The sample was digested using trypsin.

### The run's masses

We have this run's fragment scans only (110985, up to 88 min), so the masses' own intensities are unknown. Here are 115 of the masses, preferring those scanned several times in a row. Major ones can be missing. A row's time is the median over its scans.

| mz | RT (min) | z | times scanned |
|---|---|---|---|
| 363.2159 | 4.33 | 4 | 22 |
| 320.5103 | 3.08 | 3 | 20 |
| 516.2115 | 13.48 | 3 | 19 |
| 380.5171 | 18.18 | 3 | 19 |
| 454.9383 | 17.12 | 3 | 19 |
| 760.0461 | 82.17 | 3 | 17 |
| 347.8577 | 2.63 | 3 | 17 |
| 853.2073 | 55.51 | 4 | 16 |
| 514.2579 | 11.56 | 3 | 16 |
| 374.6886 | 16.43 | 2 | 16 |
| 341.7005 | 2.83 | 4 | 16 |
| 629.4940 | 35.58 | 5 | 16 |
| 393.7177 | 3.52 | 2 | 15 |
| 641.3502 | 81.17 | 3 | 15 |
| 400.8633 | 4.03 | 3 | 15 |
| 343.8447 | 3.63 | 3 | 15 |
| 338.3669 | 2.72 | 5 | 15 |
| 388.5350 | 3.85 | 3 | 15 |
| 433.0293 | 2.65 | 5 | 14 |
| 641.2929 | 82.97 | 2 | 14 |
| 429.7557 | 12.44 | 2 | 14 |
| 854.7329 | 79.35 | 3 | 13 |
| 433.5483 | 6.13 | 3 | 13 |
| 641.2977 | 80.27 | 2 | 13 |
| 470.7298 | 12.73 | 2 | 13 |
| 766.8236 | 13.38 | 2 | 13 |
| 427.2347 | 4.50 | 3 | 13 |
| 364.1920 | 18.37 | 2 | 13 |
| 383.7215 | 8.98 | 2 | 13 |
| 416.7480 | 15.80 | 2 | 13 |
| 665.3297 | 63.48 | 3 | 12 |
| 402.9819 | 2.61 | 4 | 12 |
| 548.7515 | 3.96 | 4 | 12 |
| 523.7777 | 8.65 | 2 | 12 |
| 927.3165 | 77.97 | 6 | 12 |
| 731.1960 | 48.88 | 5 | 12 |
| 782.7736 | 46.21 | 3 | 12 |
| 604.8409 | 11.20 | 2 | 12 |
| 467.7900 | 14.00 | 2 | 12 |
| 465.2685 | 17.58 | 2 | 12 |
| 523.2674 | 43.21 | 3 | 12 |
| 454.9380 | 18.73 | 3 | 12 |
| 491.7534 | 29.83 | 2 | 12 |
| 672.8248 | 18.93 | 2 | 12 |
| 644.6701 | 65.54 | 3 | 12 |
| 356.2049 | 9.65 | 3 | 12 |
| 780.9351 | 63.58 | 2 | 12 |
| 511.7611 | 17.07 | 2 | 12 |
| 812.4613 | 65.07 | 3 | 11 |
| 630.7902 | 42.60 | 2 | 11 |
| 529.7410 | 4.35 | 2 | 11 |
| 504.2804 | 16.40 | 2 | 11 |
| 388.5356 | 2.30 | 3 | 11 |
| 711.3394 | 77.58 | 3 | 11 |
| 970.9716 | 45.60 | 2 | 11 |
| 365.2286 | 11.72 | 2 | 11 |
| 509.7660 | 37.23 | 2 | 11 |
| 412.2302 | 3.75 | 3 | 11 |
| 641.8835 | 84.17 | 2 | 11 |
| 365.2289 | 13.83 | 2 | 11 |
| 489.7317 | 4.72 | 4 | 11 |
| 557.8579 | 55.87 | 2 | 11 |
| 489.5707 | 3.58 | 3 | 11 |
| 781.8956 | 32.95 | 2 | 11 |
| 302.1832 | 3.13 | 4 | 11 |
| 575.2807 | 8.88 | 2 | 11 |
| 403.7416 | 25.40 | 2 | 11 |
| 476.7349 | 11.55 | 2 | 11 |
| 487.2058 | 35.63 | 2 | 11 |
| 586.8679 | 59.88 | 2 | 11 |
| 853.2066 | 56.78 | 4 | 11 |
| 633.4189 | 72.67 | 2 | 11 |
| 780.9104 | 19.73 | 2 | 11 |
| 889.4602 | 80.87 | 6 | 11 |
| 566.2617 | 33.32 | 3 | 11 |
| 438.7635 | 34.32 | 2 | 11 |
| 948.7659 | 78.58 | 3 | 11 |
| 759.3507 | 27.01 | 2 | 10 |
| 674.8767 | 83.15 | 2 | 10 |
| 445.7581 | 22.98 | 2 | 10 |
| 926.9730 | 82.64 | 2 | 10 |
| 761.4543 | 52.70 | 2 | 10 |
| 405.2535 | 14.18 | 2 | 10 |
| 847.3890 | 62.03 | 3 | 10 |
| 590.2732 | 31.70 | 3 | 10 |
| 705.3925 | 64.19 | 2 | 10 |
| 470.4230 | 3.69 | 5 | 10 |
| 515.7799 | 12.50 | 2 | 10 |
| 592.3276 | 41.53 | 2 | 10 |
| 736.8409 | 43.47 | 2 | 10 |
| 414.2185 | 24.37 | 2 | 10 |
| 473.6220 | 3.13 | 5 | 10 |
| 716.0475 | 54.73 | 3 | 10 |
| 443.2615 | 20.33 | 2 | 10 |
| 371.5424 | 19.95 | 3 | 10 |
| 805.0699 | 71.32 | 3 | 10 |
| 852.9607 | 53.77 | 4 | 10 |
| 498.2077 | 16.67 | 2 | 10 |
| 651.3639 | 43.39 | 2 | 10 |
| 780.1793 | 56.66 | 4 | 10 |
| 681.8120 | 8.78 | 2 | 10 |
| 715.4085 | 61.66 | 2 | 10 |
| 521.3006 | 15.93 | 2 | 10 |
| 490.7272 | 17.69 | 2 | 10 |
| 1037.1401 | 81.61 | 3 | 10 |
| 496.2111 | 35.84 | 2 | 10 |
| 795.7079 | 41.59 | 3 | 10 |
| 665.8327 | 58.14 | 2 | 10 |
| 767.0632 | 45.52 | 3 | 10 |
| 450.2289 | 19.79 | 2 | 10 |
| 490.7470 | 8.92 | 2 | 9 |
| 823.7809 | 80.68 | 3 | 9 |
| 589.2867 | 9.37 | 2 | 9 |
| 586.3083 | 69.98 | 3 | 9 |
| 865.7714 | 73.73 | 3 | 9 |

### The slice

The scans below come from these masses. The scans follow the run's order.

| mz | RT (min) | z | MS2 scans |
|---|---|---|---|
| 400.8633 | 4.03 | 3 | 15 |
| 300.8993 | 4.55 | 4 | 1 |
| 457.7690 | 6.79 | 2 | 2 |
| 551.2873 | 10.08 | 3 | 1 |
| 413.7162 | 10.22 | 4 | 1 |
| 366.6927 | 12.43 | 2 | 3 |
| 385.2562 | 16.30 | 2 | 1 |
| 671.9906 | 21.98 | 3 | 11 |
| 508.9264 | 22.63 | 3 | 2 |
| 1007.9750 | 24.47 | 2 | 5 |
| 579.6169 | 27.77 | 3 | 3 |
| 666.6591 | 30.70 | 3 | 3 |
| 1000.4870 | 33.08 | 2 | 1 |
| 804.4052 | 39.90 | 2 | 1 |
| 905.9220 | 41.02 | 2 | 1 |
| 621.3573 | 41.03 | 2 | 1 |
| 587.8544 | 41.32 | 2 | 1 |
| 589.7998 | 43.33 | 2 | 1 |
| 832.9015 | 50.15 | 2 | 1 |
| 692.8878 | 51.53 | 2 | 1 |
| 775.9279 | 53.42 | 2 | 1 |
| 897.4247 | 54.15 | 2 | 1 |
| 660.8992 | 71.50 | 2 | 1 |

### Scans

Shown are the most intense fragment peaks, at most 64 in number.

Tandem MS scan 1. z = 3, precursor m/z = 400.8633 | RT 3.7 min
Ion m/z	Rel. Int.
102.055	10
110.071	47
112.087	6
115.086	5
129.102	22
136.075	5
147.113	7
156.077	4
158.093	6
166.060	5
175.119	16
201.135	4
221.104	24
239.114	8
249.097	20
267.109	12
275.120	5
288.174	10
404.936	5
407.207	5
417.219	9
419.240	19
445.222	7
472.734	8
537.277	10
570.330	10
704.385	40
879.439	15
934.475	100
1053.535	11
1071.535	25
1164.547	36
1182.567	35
Top candidate: EHTEERPFR - 99%
Ions assigned:
102.06 a1
110.07 immonium H
112.09 immonium R-NH3
158.09 y1-NH3
175.12 y1
239.11 a2
249.10 b2-H2O
267.11 b2
288.17 y4^2
417.22 y6^2
419.24 y3
704.39 y5
934.48 y7
1071.54 y8

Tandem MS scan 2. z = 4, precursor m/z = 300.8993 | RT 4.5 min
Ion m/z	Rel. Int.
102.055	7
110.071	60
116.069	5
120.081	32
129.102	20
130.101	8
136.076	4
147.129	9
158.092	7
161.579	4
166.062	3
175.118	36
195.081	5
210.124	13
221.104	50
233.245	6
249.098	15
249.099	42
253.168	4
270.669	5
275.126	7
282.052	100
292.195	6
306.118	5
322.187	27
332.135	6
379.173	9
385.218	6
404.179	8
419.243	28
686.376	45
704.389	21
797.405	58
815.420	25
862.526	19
The same neutral mass as scan 1, in a different charge state. The peaks in common include that scan's y1, y3 and y5.
Top candidate: EHTEERPFR - 98%
Ions assigned:
102.06 a1
110.07 immonium H
120.08 immonium F
158.09 y1-NH3
175.12 y1
210.12 y3^2
249.10 b2-H2O
249.10 b4^2
322.19 y2
419.24 y3
686.38 y5-H2O
704.39 y5
815.42 y6-H2O

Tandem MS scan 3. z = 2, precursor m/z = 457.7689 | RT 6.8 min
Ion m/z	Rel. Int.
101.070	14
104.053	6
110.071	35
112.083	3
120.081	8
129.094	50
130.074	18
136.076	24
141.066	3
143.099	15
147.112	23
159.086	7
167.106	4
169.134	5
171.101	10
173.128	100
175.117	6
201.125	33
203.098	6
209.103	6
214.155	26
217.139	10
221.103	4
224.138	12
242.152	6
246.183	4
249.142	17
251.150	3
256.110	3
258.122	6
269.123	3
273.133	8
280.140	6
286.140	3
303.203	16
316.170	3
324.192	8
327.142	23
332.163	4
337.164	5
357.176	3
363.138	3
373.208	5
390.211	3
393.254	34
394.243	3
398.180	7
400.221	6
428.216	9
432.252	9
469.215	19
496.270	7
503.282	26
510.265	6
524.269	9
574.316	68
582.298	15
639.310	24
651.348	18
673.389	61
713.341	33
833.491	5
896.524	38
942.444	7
Top candidate: QIVAAEGVK - 99%
Ions assigned:
101.07 a1
147.11 y1
214.16 a2
224.14 b2-H2O
242.15 b2
246.18 y2
286.14 int(EGV)
303.20 y3
324.19 b3-NH3
357.18 int(AEGV)
394.24 b4-H2O
432.25 y4
503.28 y5
574.32 y6
651.35 b7-H2O
673.39 y7

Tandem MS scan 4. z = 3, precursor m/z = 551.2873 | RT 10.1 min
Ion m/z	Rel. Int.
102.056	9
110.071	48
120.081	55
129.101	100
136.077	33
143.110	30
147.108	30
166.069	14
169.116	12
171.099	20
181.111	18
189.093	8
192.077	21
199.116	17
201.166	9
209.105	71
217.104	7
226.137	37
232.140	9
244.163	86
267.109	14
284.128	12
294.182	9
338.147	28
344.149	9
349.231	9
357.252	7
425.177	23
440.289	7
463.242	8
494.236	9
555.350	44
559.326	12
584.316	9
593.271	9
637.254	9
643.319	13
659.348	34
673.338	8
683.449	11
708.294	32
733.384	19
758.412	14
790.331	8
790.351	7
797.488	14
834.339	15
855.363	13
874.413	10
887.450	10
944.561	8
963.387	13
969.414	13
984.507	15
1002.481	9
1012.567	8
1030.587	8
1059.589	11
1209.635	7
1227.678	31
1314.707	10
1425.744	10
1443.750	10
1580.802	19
Top candidate: AHESPADFNKPTLPK - 99%
Ions assigned:
102.06 immonium E
110.07 immonium H
120.08 immonium F
181.11 a2
209.11 b2
244.16 y2
267.11 int(HE)
338.15 b3
357.25 y3
425.18 b4
440.29 y4-H2O
555.35 y5
593.27 b6
683.45 y6
708.29 b7
797.49 y7
855.36 b8
944.56 y8
969.41 b9
1059.59 y9
1227.68 y11
1314.71 y12
1425.74 y13-H2O
1443.75 y13
1580.80 y14

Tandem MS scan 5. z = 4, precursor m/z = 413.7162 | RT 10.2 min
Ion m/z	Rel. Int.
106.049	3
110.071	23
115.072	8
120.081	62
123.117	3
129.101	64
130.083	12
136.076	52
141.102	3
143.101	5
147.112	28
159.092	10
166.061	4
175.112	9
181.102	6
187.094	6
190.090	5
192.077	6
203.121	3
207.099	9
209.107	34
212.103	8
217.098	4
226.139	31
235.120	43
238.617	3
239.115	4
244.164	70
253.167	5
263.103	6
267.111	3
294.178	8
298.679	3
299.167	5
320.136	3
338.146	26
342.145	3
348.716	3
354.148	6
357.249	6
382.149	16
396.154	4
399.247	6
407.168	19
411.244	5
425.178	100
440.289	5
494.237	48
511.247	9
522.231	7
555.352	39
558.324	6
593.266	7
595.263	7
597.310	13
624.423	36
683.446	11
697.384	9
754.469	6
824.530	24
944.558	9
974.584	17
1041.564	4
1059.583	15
The same neutral mass as scan 4, at another charge and at about the same time. Recurring here: that scan's b4, b6, y2, y3, y5, y6, y8 and y9.
Top candidate: AHESPADFNKPTLPK - 99%
Ions assigned:
110.07 immonium H
120.08 immonium F
129.10 y1-H2O
147.11 y1
239.12 int(HE-CO)
244.16 y2
263.10 int(DF)
267.11 int(HE)
320.14 b3-H2O
338.15 b3
357.25 y3
399.25 y7^2
407.17 b4-H2O
425.18 b4
440.29 y4-H2O
494.24 a5
522.23 b5
555.35 y5
593.27 b6
683.45 y6
944.56 y8
1041.56 y9-H2O
1059.58 y9

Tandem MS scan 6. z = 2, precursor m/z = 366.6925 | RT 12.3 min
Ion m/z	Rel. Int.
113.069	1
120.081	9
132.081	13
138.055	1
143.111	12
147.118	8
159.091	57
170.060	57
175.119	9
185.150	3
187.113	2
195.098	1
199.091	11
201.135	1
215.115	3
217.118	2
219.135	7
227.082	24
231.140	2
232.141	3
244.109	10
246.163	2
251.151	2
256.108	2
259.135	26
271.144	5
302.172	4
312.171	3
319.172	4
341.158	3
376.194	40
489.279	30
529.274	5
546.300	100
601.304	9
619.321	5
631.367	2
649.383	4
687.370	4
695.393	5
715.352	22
Top candidate: WGLGSGR - 99%
Ions assigned:
159.09 immonium W
175.12 y1
215.12 y2-NH3
232.14 y2
244.11 b2
319.17 y3
376.19 y4
489.28 y5
529.27 y6-NH3
546.30 y6

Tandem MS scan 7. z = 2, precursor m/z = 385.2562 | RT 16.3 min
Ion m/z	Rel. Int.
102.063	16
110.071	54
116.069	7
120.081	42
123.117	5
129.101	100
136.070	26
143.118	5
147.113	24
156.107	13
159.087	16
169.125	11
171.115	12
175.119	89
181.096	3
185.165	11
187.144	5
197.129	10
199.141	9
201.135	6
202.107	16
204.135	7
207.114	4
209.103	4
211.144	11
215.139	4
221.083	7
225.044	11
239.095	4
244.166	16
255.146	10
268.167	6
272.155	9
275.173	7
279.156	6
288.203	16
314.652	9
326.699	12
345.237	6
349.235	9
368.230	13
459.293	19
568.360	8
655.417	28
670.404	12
Top candidate: LPVALAGK picked at isotope +1 - 75% or IPVAIAGK picked at isotope +1 - 15%
Leucine and isoleucine cannot be told apart here.
Ions assigned under the best match:
147.11 y1
204.14 y2
211.14 b2
275.17 y3
459.29 y5
655.42 y7

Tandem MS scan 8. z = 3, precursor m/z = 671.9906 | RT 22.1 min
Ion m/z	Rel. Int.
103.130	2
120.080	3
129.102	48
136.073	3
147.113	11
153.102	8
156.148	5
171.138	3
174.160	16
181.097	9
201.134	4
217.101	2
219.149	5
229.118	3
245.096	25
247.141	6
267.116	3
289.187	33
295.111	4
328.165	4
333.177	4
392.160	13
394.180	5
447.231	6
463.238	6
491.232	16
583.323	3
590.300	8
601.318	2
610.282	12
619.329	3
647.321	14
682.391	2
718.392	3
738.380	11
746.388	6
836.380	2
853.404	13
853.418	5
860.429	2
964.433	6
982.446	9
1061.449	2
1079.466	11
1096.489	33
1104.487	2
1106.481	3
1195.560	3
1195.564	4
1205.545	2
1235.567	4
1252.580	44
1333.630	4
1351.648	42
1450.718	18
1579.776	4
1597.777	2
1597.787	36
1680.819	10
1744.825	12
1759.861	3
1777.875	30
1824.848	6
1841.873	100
Top candidate: TAPM(+15.99)FVVGVNEDKYNGEK - 99%
Ions assigned:
120.08 immonium F
129.10 y1-H2O
147.11 y1
217.10 int(PM(+15.99)-CO)
245.10 int(PM(+15.99))
267.12 int(M(+15.99)F-CO)
295.11 int(M(+15.99)F)
333.18 y3
394.18 int(M(+15.99)FV)
491.23 int(PM(+15.99)FV)
590.30 int(PM(+15.99)FVV)
610.28 y5
647.32 int(PM(+15.99)FVVG)
738.38 y6
836.38 y7-NH3
853.40 y7
964.43 y8-H2O
982.45 y8
1079.47 y9-NH3
1096.49 y9
1195.56 y10
1252.58 y11
1333.63 y12-H2O
1351.65 y12
1450.72 y13
1579.78 y14-H2O
1597.79 y14
1680.82 y15-CH4SO
1744.83 y15
1777.88 y16-CH4SO
1824.85 y16-NH3
1841.87 y16

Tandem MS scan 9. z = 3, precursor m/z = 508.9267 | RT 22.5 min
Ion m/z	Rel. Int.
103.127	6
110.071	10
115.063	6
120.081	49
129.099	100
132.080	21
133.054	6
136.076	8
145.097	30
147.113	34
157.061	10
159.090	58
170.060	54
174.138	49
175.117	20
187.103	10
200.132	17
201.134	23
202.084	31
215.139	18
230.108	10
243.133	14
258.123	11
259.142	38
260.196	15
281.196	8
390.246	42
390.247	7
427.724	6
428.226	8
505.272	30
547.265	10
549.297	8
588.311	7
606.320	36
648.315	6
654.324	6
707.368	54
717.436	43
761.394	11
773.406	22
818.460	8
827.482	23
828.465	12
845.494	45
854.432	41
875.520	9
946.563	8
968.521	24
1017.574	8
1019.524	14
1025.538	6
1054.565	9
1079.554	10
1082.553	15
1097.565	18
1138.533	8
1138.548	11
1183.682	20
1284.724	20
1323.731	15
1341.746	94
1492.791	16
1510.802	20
Top candidate: NSNIELFTTN(+0.98)SKR - 99%
Ions assigned:
120.08 immonium F
175.12 y1
202.08 b2
390.25 y3
427.72 y7^2
505.27 y4
588.31 y5-H2O
606.32 y5
707.37 y6
854.43 y7
1079.55 y9-NH3

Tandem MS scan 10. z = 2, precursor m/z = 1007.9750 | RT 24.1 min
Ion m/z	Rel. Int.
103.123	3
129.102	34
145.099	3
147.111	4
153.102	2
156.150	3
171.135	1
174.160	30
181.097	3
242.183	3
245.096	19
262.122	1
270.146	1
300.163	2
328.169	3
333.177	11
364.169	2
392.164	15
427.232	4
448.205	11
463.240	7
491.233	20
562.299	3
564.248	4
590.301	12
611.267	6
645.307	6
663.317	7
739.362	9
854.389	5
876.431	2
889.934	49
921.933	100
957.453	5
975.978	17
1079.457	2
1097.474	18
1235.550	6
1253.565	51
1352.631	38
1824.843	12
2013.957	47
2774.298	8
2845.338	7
Compared with scan 8, this peptide measures about 0.99 Da heavier. The peaks in common include scan 8's y1 and y3. Shifted by that mass: scan 8's y5 to 611.27, y6 to 739.36, y7 to 854.39, y9 to 1097.47, y11 to 1253.57.
Top candidate: TAPM(+15.99)FVVGVNEDKYN(+0.98)GEK - 98%
Ions assigned:
129.10 y1-H2O
145.10 a2
147.11 y1
245.10 int(PM(+15.99))
270.15 b3
333.18 y3
392.16 int(PM(+15.99)F)
448.21 y4
491.23 int(PM(+15.99)FV)
564.25 b5
590.30 int(PM(+15.99)FVV)
611.27 y5
645.31 b6-H2O
663.32 b6
739.36 y6
854.39 y7
889.93 y16-CH4SO^2
921.93 y16^2
957.45 y17^2
975.98 prec-CH4SO^2
1079.46 y9-H2O
1097.47 y9
1235.55 y11-H2O
1253.57 y11
1352.63 y12
1824.84 y16-H2O

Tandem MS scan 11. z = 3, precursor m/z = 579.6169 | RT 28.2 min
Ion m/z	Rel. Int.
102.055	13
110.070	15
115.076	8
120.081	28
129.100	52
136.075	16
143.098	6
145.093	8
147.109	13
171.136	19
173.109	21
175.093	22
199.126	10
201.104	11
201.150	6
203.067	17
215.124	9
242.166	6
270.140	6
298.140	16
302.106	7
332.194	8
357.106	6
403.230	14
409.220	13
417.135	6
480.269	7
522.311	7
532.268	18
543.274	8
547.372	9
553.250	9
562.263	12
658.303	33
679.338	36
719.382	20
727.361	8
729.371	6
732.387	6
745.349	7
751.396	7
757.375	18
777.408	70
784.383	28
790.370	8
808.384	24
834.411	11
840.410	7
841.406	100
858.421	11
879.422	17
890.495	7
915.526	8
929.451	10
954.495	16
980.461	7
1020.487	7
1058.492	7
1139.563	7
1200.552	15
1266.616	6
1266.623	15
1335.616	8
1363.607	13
Top candidate: KLS(+27.99)GEDVTAEFEANAK - 70% or (+27.99)-KLSGEDVTAEFEANAK - 10% or K(+27.99)LSGEDVTAEFEANAK - 5%
The site of the modification is ambiguous.
Ions assigned under the best match:
102.06 immonium E
120.08 immonium F
332.19 y3
403.23 y4
532.27 y5
543.27 b5
658.30 b6
679.34 y6
729.37 a7
757.38 b7
790.37 y7-H2O
808.38 y7
840.41 b8-H2O
841.41 b8-NH3
858.42 b8
879.42 y8
929.45 b9
980.46 y9
1058.49 b10
1363.61 y13-NH3

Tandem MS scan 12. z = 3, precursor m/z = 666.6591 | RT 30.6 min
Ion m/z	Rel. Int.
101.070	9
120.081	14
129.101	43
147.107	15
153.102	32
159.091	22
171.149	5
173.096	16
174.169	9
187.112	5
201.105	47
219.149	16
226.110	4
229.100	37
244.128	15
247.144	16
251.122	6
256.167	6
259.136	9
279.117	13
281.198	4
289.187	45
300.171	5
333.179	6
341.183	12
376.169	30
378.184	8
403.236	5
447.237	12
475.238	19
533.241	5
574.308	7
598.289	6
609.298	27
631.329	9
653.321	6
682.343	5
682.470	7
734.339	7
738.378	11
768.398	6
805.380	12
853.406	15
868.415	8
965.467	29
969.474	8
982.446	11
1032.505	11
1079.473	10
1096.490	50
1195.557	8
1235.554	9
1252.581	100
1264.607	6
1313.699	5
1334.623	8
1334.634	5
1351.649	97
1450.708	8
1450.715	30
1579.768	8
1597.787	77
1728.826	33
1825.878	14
Against scan 8, this peptide measures about 15.99 Da lighter. The peaks in common include that scan's y7, y8, y9, y10, y11, y12, y13 and y14. Moved by the same mass: that scan's y15 to 1728.83, y16 to 1825.88.
Top candidate: TAPMFVVGVNEDKYNGEK - 99%
Ions assigned:
120.08 immonium F
129.10 y1-H2O
201.11 int(PM-CO)
219.15 int(FV-CO)
229.10 int(PM)
244.13 int(DK)
247.14 int(FV)
251.12 int(MF-CO)
256.17 int(VVG)
279.12 int(MF)
333.18 y3
376.17 int(PMF)
378.18 int(MFV)
403.24 int(FVVG)
475.24 int(PMFV)
574.31 int(PMFVV)
598.29 y10^2
609.30 y16^3
631.33 int(PMFVVG)
738.38 y6
853.41 y7
982.45 y8
1079.47 y9-NH3
1096.49 y9
1195.56 y10
1235.55 y11-NH3
1252.58 y11
1334.62 y12-NH3
1351.65 y12
1450.72 y13
1579.77 y14-H2O
1597.79 y14
1728.83 y15
1825.88 y16

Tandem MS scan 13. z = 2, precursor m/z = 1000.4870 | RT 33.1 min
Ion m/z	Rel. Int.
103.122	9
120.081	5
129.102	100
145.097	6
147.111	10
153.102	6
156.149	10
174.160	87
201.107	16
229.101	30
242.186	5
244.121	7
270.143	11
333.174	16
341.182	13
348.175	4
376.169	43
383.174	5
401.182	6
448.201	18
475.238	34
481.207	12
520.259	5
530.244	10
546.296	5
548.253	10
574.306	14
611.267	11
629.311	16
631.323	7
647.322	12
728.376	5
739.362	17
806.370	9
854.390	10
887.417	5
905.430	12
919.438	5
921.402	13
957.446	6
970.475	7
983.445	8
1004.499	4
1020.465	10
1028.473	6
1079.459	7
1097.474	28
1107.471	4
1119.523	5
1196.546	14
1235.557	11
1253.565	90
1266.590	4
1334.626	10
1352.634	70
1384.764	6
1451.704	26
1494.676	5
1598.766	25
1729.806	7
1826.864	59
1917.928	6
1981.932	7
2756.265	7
Top candidate: TAPMFVVGVNEDKYN(+0.98)GEK picked at isotope +1 - 90%
Ions assigned:
120.08 immonium F
129.10 y1-H2O
145.10 a2
147.11 y1
201.11 int(PM-CO)
229.10 int(PM)
270.14 b3
333.17 y3
376.17 int(PMF)
383.17 b4-H2O
401.18 b4
448.20 y4
475.24 int(PMFV)
520.26 a5
530.24 b5-H2O
548.25 b5
574.31 int(PMFVV)
611.27 y5
629.31 b6-H2O
631.32 int(PMFVVG)
647.32 b6
728.38 b7-H2O
739.36 y6
854.39 y7
905.43 y16-NH3^2
1079.46 y9-H2O
1097.47 y9
1196.55 y10
1235.56 y11-H2O
1253.57 y11
1334.63 y12-H2O
1352.63 y12
1451.70 y13
1598.77 y14
1729.81 y15
1826.86 y16

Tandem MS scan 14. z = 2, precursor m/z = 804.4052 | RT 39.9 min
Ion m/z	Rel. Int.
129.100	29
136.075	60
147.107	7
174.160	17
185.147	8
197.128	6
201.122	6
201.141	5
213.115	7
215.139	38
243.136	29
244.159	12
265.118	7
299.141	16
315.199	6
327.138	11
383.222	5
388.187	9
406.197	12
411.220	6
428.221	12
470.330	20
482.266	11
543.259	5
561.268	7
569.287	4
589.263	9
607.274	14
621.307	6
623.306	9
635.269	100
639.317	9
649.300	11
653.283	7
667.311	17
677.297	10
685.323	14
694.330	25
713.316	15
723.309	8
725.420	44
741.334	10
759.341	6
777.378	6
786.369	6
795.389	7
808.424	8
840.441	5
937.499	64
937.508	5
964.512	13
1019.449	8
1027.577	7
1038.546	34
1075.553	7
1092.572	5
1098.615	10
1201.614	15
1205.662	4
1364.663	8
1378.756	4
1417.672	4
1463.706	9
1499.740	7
Top candidate: EIYYTPDPAELAPK picked at isotope +1 - 99%
Ions assigned:
136.08 immonium Y
215.14 a2
243.14 b2
315.20 y3
388.19 b3-H2O
406.20 b3
411.22 int(PAEL)
623.31 int(PDPAEL)
725.42 y7
795.39 prec-NH3^2
840.44 y8
937.50 y9
1038.55 y10
1201.61 y11
1364.66 y12

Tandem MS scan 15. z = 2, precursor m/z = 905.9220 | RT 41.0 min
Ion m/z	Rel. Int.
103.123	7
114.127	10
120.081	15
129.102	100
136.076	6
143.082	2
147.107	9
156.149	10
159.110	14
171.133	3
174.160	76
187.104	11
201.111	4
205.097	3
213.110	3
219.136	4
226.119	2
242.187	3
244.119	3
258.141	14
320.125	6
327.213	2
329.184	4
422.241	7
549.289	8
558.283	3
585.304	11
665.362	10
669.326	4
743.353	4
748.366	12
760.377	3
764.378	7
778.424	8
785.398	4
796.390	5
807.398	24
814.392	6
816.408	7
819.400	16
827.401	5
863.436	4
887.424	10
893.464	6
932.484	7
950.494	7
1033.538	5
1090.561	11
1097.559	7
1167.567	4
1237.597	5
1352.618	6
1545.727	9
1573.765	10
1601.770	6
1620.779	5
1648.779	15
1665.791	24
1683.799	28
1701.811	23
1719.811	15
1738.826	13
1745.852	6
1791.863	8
Top candidate: SVAAEDM(+15.99)GTIAYYFQK picked at isotope +1 - 99%
Ions assigned:
120.08 immonium F
129.10 y1-H2O
136.08 immonium Y
187.10 b2
258.14 b3
329.18 b4
422.24 y3
585.30 y4
748.37 y5
819.40 y6
932.48 y7
1033.54 y8
1090.56 y9
1237.60 y10
1352.62 y11

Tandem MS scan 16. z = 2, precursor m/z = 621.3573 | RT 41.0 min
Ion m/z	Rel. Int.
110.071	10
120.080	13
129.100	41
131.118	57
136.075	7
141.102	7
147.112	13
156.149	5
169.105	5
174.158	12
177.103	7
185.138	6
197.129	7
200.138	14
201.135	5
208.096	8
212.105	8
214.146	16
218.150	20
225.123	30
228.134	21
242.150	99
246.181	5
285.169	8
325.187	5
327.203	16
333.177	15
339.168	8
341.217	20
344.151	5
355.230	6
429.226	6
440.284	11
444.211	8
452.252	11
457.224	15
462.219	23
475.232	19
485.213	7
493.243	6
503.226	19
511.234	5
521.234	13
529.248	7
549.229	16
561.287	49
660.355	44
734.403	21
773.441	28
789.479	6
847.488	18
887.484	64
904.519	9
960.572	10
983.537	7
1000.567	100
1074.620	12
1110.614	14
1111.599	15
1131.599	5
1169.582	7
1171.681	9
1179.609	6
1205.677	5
Top candidate: LQINLVVEDAK - 99%
Ions assigned:
147.11 y1
200.14 y2-H2O
218.15 y2
225.12 b2-NH3
228.13 int(IN)
242.15 b2
327.20 int(NLV)
333.18 y3
341.22 int(INL)
355.23 b3
440.28 int(INLV)
444.21 y4-H2O
452.25 b4-NH3
462.22 y4
561.29 y5
660.36 y6
773.44 y7
887.48 y8
983.54 y9-NH3
1000.57 y9
1110.61 y10-H2O
1111.60 y10-NH3

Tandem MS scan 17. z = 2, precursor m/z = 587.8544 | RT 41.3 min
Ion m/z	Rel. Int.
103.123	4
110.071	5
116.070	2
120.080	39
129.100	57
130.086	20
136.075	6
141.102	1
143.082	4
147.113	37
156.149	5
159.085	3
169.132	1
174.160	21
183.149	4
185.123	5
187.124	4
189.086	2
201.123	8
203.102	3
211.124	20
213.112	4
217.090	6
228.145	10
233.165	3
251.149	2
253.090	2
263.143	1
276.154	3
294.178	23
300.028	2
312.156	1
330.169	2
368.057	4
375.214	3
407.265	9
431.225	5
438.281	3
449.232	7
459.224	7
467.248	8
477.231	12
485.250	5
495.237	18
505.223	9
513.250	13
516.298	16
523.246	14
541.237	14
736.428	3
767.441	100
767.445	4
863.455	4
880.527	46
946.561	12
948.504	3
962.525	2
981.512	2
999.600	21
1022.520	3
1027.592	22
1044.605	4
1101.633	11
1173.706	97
Top candidate: ARPIITDLFK picked at isotope +1 - 98%
Ions assigned:
120.08 immonium F
129.10 y1-H2O
130.09 y1-NH3
147.11 y1
228.15 b2
294.18 y2
407.27 y3
438.28 b4
477.23 int(TDLF)
736.43 y6
767.44 b7
880.53 b8
946.56 y8
999.60 a9
1027.59 b9
1173.71 prec

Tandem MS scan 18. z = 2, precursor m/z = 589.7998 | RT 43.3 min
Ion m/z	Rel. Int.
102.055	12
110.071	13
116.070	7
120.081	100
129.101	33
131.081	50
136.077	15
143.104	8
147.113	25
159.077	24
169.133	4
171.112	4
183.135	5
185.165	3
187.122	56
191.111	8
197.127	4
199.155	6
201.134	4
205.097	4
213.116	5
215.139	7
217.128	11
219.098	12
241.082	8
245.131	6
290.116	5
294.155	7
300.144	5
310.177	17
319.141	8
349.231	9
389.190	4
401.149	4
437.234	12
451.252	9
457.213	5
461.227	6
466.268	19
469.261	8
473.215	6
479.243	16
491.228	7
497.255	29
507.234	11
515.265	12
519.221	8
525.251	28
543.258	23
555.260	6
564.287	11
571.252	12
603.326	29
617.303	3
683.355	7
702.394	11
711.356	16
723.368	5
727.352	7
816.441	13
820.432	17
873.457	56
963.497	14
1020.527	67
Top candidate: SAFGNVHGVYK - 99%
Ions assigned:
110.07 immonium H
120.08 immonium F
131.08 a2
136.08 immonium Y
147.11 y1
159.08 b2
205.10 int(FG)
294.16 int(VHG)
310.18 y2
319.14 int(FGN)
437.23 y8^2
466.27 y4
603.33 y5
702.39 y6
816.44 y7
873.46 y8
1020.53 y9

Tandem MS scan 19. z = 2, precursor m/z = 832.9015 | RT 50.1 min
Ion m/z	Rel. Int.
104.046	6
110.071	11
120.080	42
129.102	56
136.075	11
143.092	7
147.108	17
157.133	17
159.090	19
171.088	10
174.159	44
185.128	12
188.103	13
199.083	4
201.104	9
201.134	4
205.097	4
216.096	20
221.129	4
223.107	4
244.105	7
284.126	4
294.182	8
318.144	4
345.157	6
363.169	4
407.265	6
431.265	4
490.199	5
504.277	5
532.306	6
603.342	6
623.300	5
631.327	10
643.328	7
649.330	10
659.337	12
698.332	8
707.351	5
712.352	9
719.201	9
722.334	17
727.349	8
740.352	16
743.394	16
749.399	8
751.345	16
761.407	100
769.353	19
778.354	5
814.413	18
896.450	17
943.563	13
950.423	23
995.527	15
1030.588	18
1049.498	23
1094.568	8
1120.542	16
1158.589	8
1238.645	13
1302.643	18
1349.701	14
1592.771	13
Top candidate: NTFGSYVM(+15.99)ENVLFK - 99%
Ions assigned:
120.08 immonium F
129.10 y1-H2O
136.08 immonium Y
188.10 a2
216.10 b2
294.18 y2
345.16 b3-H2O
363.17 b3
407.27 y3
490.20 b5-NH3
751.35 b7-H2O
769.35 b7
896.45 y7
995.53 y8
1158.59 y9
1238.65 y11-CH4SO
1302.64 y11

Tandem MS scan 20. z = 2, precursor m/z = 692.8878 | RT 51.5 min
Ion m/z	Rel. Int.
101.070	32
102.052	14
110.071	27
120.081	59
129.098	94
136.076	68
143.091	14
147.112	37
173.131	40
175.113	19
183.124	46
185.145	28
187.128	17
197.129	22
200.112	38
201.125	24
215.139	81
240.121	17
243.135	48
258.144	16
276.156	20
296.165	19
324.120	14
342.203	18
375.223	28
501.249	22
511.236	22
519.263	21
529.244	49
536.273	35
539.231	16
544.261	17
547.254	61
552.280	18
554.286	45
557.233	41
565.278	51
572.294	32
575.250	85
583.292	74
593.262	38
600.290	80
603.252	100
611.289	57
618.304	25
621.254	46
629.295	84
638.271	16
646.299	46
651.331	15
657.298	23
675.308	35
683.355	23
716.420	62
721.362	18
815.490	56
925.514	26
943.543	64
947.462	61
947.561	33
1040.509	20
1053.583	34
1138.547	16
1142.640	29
Top candidate: ELAQQVLEVVEK - 99%
Ions assigned:
101.07 immonium Q
147.11 y1
215.14 a2
243.14 b2
258.14 y2-H2O
276.16 y2
296.17 b3-H2O
342.20 int(VLE)
375.22 y3
552.28 b5-H2O
716.42 y6
815.49 y7
943.54 y8
1053.58 y9-H2O
1142.64 y10

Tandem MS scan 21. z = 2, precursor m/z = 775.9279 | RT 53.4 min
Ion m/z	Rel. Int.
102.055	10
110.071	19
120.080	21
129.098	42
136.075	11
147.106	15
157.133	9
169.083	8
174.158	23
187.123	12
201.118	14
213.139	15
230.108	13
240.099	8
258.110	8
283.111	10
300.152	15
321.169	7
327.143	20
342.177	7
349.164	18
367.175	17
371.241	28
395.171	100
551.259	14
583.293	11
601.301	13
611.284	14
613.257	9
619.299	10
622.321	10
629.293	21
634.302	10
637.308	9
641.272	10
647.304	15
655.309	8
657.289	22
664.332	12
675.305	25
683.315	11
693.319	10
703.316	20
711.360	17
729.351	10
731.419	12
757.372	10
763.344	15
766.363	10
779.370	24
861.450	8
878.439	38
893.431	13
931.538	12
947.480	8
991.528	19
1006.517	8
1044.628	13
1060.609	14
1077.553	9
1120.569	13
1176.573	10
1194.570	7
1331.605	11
Top candidate: unknown

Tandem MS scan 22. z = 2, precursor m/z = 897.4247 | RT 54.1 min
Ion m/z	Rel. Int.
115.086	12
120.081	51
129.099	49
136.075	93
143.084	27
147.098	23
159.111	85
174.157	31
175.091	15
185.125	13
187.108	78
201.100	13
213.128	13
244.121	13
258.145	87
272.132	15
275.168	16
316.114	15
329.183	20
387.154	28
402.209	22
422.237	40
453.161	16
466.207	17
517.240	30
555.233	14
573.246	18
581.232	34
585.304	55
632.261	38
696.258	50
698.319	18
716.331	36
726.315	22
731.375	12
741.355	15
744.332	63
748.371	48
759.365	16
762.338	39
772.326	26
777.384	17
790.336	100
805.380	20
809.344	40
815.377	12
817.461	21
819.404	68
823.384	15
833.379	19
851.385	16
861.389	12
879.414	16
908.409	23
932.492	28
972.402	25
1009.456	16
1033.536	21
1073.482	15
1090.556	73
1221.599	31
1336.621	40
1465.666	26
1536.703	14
Top candidate: SVAAEDMGTIAYYFQK - 99%
Ions assigned:
120.08 immonium F
136.08 immonium Y
159.11 a2
187.11 b2
258.15 b3
275.17 y2
316.11 int(AED)
329.18 b4
387.15 int(AAED)
422.24 y3
555.23 b6-H2O
573.25 b6
585.30 y4
748.37 y5
819.40 y6
932.49 y7
1033.54 y8
1090.56 y9
1221.60 y10
1336.62 y11
1465.67 y12
1536.70 y13

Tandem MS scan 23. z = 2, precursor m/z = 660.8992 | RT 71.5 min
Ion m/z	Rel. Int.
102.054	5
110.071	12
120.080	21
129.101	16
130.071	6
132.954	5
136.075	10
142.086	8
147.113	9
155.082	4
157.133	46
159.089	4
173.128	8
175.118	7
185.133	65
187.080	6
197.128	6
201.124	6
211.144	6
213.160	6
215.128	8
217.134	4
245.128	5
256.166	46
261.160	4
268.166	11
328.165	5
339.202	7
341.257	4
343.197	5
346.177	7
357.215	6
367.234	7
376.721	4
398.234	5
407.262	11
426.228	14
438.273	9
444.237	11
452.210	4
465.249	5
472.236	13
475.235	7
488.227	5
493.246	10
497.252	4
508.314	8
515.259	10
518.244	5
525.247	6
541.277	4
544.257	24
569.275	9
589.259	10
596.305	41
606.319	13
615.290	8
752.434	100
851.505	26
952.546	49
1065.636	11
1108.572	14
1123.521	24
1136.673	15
Top candidate: LAAITVPFTFLK - 99%
Ions assigned:
120.08 immonium F
129.10 y1-H2O
147.11 y1
157.13 a2
173.13 int(TV-CO)
197.13 int(VP)
201.12 int(TV)
217.13 int(PF-CO)
245.13 int(PF)
256.17 b3
261.16 int(FL)
328.17 int(PFT-H2O)
346.18 int(PFT)
357.22 int(AAIT)
376.72 y6^2
407.26 y3
493.25 int(PFTF)
508.31 y4
752.43 y6
851.51 y7
952.55 y8
1065.64 y9
1136.67 y10

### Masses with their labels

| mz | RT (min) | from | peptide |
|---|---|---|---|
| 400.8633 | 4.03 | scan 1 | EHTEERPFR |
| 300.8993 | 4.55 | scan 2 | EHTEERPFR |
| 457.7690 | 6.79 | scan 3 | QIVAAEGVK |
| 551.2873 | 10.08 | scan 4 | AHESPADFNKPTLPK |
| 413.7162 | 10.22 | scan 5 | AHESPADFNKPTLPK |
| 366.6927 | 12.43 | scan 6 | WGLGSGR |
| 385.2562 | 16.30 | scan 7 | LPVALAGK picked at isotope +1 (I or L uncertain) |
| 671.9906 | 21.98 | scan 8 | TAPM(+15.99)FVVGVNEDKYNGEK |
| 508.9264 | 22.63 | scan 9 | NSNIELFTTN(+0.98)SKR |
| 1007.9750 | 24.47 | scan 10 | TAPM(+15.99)FVVGVNEDKYN(+0.98)GEK |
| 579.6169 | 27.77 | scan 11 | KLS(+27.99)GEDVTAEFEANAK (site uncertain) |
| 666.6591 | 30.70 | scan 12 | TAPMFVVGVNEDKYNGEK |
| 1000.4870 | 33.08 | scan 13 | TAPMFVVGVNEDKYN(+0.98)GEK picked at isotope +1 |
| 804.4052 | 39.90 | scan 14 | EIYYTPDPAELAPK picked at isotope +1 |
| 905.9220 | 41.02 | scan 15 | SVAAEDM(+15.99)GTIAYYFQK picked at isotope +1 |
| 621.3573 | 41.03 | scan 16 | LQINLVVEDAK |
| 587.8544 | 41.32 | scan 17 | ARPIITDLFK picked at isotope +1 |
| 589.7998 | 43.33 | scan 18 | SAFGNVHGVYK |
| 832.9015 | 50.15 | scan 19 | NTFGSYVM(+15.99)ENVLFK |
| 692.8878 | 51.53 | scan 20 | ELAQQVLEVVEK |
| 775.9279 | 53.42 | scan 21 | not assigned |
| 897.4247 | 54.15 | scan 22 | SVAAEDMGTIAYYFQK |
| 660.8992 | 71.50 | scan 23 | LAAITVPFTFLK |